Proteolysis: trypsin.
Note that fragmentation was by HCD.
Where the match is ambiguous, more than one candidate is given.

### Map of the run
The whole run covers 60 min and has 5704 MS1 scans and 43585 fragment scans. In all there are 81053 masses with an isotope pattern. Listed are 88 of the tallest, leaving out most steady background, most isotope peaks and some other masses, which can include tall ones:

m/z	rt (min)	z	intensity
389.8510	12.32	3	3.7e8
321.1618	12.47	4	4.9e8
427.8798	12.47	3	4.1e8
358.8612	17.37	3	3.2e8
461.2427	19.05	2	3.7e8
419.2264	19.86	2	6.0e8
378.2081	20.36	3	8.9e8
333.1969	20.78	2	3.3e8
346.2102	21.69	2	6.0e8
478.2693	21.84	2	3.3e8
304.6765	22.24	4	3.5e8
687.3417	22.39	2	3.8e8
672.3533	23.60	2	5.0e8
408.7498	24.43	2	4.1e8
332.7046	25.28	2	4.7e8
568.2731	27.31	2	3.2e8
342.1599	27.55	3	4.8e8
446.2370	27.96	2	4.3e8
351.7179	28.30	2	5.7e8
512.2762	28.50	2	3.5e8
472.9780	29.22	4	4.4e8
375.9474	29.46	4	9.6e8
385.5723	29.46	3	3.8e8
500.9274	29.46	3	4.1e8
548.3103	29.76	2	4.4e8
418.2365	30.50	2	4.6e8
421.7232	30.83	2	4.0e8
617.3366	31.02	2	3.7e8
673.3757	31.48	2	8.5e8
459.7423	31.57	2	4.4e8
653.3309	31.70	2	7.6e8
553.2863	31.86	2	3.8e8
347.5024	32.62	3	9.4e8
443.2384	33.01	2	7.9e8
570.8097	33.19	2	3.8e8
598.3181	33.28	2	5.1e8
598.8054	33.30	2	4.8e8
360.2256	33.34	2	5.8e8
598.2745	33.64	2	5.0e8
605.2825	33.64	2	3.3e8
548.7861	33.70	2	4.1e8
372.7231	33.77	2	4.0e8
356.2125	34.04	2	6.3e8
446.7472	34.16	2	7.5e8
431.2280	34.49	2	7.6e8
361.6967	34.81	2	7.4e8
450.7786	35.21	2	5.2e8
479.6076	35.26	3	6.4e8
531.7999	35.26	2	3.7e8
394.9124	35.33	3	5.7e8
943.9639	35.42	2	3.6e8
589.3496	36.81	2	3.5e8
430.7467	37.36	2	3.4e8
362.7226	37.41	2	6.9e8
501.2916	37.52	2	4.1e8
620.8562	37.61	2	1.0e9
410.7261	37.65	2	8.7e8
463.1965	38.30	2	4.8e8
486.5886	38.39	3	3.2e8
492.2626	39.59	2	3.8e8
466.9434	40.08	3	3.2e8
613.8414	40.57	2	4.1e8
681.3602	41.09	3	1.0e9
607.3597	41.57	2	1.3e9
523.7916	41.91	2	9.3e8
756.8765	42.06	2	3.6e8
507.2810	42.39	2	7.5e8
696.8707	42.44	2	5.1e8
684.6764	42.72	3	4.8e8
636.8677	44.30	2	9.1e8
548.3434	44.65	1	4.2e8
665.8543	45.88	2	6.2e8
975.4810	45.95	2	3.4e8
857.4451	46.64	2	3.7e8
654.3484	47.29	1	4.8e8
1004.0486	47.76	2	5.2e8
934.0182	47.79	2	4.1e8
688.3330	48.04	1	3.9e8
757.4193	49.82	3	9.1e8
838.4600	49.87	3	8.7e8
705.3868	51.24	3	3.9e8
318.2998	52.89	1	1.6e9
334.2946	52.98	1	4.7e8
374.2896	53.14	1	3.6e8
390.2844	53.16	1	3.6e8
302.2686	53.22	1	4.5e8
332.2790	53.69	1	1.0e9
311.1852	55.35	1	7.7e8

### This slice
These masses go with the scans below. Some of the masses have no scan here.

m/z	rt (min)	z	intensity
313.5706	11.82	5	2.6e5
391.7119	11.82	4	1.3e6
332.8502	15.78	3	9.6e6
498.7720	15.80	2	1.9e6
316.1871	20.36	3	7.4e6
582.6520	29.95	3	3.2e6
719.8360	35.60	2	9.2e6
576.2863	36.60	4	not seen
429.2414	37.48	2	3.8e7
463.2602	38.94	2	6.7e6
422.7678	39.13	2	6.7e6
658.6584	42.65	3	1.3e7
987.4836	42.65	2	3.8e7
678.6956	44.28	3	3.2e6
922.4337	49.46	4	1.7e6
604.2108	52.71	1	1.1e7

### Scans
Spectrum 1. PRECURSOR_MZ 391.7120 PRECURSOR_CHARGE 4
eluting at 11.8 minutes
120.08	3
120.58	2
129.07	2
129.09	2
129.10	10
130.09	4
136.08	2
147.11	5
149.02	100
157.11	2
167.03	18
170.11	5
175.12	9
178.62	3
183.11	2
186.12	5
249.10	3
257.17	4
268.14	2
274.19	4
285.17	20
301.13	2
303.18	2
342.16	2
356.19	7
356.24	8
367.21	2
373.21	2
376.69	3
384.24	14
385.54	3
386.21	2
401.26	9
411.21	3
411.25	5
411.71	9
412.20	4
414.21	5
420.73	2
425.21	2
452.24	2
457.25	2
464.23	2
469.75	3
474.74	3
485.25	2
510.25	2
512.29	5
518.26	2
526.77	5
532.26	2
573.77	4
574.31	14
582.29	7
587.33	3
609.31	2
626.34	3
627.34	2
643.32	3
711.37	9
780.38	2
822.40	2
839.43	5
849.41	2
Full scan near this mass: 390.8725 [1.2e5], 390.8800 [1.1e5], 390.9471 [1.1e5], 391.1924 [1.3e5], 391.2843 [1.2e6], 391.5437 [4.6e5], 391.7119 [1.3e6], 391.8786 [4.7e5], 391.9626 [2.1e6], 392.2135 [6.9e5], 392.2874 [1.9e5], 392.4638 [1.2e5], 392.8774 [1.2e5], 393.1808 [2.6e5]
Possible peptides:
1. RQVQNVQHYHVR - 99%
Fragment matches:
- 285.17: b2
- 384.24: b3
- 574.31: y4
- 711.37: y5
- 175.12: y1
- 411.71: y6-NH3 2+
- 356.24: a3
- 356.19: y5 2+
- 582.29: y9-NH3 2+
- 526.77: y8 2+
- 839.43: y6
- 411.25: y3
- 512.29: b4
- 274.19: y2
- 257.17: a2
- 626.34: b5
- 469.75: y7 2+
- 157.11: y1-H2O
- 136.08: Y immonium
- 518.26: y8-NH3 2+
- 367.21: b3-NH3
- 609.31: b5-NH3
- 268.14: b2-NH3
- 822.40: y6-NH3

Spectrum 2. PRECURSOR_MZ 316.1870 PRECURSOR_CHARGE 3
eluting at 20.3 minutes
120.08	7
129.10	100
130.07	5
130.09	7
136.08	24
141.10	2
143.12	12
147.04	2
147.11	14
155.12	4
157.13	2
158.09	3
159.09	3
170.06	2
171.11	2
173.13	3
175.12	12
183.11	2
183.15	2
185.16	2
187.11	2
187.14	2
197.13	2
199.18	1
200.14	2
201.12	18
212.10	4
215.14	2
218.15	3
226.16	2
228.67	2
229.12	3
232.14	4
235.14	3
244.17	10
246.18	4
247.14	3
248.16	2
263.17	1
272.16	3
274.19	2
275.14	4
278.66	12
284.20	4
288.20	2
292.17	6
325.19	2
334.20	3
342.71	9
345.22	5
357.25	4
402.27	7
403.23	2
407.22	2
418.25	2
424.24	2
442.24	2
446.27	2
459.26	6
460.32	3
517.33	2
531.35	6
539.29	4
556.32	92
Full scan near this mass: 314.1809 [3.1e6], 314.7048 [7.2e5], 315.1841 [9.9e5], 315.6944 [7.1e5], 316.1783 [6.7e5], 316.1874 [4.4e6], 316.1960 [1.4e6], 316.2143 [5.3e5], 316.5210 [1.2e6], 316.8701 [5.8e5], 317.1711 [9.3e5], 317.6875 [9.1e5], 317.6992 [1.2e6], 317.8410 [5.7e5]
Possible peptides: unidentified

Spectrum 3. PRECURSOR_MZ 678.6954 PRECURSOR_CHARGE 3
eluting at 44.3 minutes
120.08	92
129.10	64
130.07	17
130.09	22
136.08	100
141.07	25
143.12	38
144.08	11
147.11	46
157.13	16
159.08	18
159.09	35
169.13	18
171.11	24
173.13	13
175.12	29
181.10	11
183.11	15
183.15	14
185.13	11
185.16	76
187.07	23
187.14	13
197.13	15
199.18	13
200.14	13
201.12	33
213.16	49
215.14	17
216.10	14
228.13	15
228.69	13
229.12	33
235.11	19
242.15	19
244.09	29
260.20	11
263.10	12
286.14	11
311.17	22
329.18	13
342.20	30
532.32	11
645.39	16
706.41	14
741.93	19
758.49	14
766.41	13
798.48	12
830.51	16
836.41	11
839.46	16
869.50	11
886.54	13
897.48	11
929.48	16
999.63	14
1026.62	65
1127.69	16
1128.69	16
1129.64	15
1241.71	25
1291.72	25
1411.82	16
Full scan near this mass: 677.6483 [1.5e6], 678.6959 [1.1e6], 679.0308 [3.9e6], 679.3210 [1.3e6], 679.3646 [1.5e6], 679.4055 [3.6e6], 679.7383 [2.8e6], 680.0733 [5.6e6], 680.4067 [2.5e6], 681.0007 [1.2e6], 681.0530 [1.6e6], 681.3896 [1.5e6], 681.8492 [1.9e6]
Possible peptides:
1. ADGLDTGLYELQLLEQKK - 99%
Fragment matches:
- 136.08: Y immonium
- 129.10: y1-H2O
- 147.11: y1
- 244.09: b3
- 1291.72: y10
- 187.07: b2
- 130.09: y1-NH3
- 159.08: a2
- 839.46: y14 2+
- 645.39: y5
- 999.63: y8
- 216.10: a3
- 758.49: y6
- 886.54: y7
- 532.32: y4
- 869.50: y7-NH3
- 286.14: int DGL

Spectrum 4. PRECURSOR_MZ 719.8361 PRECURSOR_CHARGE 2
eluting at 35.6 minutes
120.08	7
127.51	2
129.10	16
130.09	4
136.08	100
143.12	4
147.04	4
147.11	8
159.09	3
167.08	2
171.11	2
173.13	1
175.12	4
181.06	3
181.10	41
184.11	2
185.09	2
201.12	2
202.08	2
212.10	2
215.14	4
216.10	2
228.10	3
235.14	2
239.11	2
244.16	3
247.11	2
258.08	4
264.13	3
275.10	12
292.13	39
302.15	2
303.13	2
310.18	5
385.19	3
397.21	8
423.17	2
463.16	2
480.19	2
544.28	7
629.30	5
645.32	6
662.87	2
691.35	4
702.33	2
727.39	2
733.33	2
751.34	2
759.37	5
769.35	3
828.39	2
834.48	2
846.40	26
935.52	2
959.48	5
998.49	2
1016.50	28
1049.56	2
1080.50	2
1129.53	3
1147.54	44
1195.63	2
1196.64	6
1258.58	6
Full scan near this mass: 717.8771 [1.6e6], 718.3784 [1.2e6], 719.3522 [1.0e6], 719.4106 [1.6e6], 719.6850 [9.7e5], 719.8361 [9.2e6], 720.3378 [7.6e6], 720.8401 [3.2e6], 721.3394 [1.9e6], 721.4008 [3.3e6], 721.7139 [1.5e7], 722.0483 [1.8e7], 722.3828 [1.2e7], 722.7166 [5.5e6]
Possible peptides:
1. YQMGISNTFSYK - 99%
Fragment matches:
- 136.08: Y immonium
- 1147.54: y10
- 292.13: b2
- 1016.50: y9
- 846.40: y7
- 129.10: y1-H2O
- 275.10: b2-NH3
- 397.21: y3
- 147.11: y1
- 120.08: F immonium
- 544.28: y4
- 1258.58: y11-NH3
- 645.32: y5
- 959.48: y8
- 310.18: y2
- 629.30: y11-H2O 2+
- 759.37: y6
- 130.09: y1-NH3
- 143.12: int GI-CO
- 1129.53: y10-H2O
- 264.13: a2
- 828.39: y7-H2O
- 998.49: y9-H2O
- 201.12: int IS
- 423.17: b3
- 303.13: int SNT
- 463.16: b4-NH3
- 480.19: b4
- 302.15: int MGI
- 216.10: int NT
- 171.11: int GI
- 173.13: int IS-CO

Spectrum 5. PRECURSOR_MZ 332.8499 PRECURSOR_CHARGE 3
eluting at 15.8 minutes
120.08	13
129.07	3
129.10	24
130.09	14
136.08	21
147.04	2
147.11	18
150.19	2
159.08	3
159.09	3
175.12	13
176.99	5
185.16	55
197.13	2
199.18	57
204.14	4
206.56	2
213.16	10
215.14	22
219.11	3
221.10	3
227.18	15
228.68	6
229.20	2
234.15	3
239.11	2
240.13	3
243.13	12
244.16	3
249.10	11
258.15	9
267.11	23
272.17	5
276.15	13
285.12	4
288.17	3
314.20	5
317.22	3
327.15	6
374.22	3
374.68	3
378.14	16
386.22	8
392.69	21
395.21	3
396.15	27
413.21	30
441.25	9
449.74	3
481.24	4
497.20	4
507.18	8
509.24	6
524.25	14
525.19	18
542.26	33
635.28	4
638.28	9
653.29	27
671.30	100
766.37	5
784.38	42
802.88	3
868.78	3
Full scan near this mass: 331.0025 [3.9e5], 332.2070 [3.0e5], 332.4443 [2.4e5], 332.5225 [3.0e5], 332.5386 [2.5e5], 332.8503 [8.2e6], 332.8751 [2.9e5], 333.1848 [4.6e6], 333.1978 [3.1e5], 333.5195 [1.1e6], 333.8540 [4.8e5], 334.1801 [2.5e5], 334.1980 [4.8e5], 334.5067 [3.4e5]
Possible peptides:
1. VLLEEHEK - 99%
Fragment matches:
- 671.30: y5
- 199.18: int LL-CO
- 185.16: a2
- 784.38: y6
- 542.26: y4
- 413.21: y3
- 653.29: y5-H2O
- 396.15: int EEH
- 129.10: y1-H2O
- 267.11: int EH
- 215.14: int LE-CO
- 392.69: y6 2+
- 147.11: y1
- 378.14: int EEH-H2O
- 227.18: int LL
- 130.09: y1-NH3
- 524.25: y4-H2O
- 276.15: y2
- 243.13: int LE
- 249.10: int EH-H2O
- 213.16: b2
- 258.15: y2-H2O
- 327.15: y5-H2O 2+
- 509.24: int LEEH
- 766.37: y6-H2O
- 395.21: y3-H2O
- 239.11: int EH-CO

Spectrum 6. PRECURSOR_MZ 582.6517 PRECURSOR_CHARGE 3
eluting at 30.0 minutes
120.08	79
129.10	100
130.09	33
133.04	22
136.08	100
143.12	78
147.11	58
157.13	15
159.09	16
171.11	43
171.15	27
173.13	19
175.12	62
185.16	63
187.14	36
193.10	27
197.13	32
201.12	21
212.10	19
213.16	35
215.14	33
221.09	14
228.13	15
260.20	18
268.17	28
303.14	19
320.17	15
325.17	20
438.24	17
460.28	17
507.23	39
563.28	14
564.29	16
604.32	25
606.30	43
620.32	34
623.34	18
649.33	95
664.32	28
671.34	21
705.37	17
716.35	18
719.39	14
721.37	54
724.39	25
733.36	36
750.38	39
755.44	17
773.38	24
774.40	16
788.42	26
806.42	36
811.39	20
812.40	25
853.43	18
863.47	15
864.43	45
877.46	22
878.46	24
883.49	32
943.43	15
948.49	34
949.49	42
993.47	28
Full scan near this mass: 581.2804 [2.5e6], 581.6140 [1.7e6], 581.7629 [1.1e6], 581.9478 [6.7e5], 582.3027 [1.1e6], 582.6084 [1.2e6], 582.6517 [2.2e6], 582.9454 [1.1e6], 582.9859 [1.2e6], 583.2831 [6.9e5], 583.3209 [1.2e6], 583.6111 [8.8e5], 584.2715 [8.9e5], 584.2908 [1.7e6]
Possible peptides:
1. VILKDDAQLTPNYQK - 50%
2. VLLKDDAQLTPNYQK - 50%
Fragment matches under the best match:
- 136.08: Y immonium
- 129.10: y1-H2O
- 649.33: y5
- 185.16: a2
- 147.11: y1
- 750.38: y6
- 213.16: b2
- 130.09: y1-NH3
- 883.49: b8
- 325.17: y5 2+
- 438.24: y3
- 755.44: b7
- 863.47: y7

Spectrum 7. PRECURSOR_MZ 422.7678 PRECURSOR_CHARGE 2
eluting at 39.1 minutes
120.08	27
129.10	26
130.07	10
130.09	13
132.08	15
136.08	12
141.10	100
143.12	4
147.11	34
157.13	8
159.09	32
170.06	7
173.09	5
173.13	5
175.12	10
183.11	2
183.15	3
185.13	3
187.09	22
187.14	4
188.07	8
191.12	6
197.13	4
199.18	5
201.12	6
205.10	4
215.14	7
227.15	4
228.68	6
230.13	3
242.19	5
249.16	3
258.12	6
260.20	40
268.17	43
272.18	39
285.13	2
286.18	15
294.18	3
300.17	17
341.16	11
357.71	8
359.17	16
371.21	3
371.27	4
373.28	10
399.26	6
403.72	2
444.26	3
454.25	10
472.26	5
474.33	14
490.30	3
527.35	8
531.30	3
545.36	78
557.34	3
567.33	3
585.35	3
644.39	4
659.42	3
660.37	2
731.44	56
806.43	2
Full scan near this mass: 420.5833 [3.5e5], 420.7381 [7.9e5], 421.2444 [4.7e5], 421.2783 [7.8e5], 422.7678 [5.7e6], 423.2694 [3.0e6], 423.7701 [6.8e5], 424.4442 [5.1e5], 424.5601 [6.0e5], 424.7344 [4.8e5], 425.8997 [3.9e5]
Possible peptides:
1. IWATILK - 99%
Fragment matches:
- 545.36: y5
- 731.44: y6
- 268.17: int ATI-H2O
- 260.20: y2
- 272.18: a2
- 147.11: y1
- 159.09: W immonium
- 129.10: y1-H2O
- 300.17: b2
- 359.17: int WAT
- 286.18: int ATI
- 474.33: y4
- 130.09: y1-NH3
- 341.16: int WAT-H2O
- 373.28: y3
- 454.25: b4-H2O
- 357.71: y6-NH3 2+
- 527.35: y5-H2O
- 215.14: int TI
- 399.26: int ATIL
- 472.26: b4
- 242.19: y2-H2O
- 173.09: int AT
- 197.13: int TI-H2O
- 187.14: int TI-CO
- 371.21: b3
- 444.26: a4
- 567.33: b5-H2O

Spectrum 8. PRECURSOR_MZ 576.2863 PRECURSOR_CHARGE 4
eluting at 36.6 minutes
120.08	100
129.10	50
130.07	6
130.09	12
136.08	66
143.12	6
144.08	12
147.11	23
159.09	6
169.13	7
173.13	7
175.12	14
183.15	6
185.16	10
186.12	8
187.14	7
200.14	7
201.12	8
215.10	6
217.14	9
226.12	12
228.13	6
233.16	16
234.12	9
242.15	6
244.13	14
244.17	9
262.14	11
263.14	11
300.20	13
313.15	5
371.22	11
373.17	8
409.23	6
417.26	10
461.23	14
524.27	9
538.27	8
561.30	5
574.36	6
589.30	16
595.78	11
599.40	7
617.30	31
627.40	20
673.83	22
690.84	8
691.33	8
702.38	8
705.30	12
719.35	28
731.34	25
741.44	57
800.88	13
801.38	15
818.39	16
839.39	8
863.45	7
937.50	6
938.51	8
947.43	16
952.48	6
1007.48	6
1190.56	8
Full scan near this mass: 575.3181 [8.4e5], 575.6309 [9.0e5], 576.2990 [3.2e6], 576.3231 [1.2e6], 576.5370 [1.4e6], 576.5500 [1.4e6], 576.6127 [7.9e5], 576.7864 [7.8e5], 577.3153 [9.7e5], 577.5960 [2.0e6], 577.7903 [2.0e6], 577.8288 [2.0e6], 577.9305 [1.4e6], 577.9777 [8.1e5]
Possible peptides:
1. LPSQYLYGFGETEHTTFRR - 90%
Fragment matches:
- 120.08: F immonium
- 136.08: Y immonium
- 617.30: y10 2+
- 719.35: y12 2+
- 589.30: b5
- 801.38: y13 2+ M+1
- 175.12: y1
- 800.88: y13 2+
- 524.27: y8 2+
- 702.38: b6
- 691.33: y11 2+ M+1
- 690.84: y11 2+
- 409.23: y6 2+
- 183.15: a2
- 313.15: int PSQ
- 561.30: a5

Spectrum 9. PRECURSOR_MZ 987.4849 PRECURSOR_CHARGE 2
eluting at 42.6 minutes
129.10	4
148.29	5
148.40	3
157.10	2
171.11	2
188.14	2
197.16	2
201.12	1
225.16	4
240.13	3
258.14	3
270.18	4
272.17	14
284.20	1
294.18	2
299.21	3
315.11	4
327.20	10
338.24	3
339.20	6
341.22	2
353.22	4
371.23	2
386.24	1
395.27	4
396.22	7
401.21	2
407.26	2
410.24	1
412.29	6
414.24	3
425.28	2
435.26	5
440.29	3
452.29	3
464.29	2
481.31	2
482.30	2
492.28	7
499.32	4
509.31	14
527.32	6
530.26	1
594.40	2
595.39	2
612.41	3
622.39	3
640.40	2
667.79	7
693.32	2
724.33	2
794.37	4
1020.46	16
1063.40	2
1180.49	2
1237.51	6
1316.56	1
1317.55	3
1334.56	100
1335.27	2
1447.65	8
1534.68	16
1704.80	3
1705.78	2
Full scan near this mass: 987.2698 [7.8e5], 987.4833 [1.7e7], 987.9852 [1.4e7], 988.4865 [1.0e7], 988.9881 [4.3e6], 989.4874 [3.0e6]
Possible peptides:
1. GVLGLSLPGC(cam)PETYEEPR - 99%
Fragment matches:
- 1334.56: y11
- 1534.68: y13
- 1020.46: y8
- 509.31: b6-H2O
- 272.17: y2
- 327.20: b4
- 1447.65: y12
- 667.79: y11 2+
- 412.29: a5
- 1237.51: y10
- 527.32: b6
- 499.32: a6
- 794.37: y6
- 129.10: a2
- 270.18: b3
- 315.11: int PGC(cam)
- 299.21: a4
- 258.14: int GLS
- 622.39: b7-H2O
- 240.13: int GLS-H2O
- 440.29: b5
- 612.41: a7
- 1317.55: y11-NH3
- 1180.49: y9
- 401.21: y3
- 371.23: int LGLS
- 171.11: int LG
- 693.32: y5
- 640.40: b7
- 724.33: y12 2+
- 157.10: b2
- 530.26: y4
- 284.20: int LGL
- 1316.56: y11-H2O
- 201.12: int LS

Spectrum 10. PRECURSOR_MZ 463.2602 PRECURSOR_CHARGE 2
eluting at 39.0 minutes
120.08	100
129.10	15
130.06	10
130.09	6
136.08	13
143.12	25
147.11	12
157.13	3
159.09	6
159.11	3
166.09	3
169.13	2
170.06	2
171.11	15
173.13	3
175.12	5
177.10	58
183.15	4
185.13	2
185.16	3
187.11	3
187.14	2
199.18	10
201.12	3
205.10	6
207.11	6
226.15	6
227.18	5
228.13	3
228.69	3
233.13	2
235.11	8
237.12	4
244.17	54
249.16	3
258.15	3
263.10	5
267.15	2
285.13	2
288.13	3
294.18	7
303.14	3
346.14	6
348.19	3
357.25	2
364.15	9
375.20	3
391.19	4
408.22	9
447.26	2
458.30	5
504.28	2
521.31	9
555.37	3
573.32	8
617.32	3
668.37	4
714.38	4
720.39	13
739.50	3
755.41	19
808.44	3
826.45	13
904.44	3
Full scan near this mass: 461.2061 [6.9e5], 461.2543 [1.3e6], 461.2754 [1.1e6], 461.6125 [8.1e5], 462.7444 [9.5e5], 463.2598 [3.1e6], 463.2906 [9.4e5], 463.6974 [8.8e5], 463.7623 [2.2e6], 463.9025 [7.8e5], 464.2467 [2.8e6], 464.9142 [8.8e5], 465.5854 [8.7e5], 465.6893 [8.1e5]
Possible peptides:
1. VASFLNFK - 95%
Fragment matches:
- 120.08: F immonium
- 143.12: a2
- 755.41: y6
- 129.10: y1-H2O
- 171.11: b2
- 826.45: y7
- 147.11: y1
- 408.22: y3
- 521.31: y4
- 235.11: int SF
- 294.18: y2
- 130.09: y1-NH3
- 207.11: int SF-CO
- 668.37: y5
- 391.19: y3-NH3
- 228.13: int LN
- 258.15: b3
- 375.20: int FLN
- 808.44: y7-H2O
- 348.19: int SFL
- 504.28: y4-NH3

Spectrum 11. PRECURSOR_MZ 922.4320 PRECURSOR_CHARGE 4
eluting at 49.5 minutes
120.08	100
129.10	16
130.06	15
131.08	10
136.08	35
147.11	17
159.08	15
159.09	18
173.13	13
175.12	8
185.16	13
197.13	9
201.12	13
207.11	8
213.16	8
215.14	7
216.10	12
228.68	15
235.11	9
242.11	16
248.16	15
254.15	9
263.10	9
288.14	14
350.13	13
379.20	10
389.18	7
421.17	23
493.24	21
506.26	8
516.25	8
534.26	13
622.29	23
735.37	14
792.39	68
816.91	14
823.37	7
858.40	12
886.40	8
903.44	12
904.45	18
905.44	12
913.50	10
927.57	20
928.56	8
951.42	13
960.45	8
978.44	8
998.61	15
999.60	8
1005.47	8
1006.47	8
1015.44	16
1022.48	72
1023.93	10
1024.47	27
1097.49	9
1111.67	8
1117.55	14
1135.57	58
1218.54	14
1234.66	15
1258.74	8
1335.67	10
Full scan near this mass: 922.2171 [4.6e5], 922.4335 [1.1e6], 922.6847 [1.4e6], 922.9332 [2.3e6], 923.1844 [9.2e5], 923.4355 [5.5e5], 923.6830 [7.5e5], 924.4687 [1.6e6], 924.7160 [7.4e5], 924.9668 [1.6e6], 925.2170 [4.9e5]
Possible peptides: no confident match

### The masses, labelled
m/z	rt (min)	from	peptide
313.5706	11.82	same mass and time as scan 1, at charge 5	RQVQNVQHYHVR
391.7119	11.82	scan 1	RQVQNVQHYHVR
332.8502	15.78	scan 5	VLLEEHEK
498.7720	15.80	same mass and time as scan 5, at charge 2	VLLEEHEK
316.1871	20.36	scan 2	unknown
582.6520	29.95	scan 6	VILKDDAQLTPNYQK (I or L uncertain)
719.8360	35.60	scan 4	YQMGISNTFSYK
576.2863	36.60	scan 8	LPSQYLYGFGETEHTTFRR
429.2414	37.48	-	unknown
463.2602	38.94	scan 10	VASFLNFK
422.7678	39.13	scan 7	IWATILK
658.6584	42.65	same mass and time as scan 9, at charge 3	GVLGLSLPGC(cam)PETYEEPR
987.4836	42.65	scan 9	GVLGLSLPGC(cam)PETYEEPR
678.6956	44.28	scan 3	ADGLDTGLYELQLLEQKK
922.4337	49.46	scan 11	unknown
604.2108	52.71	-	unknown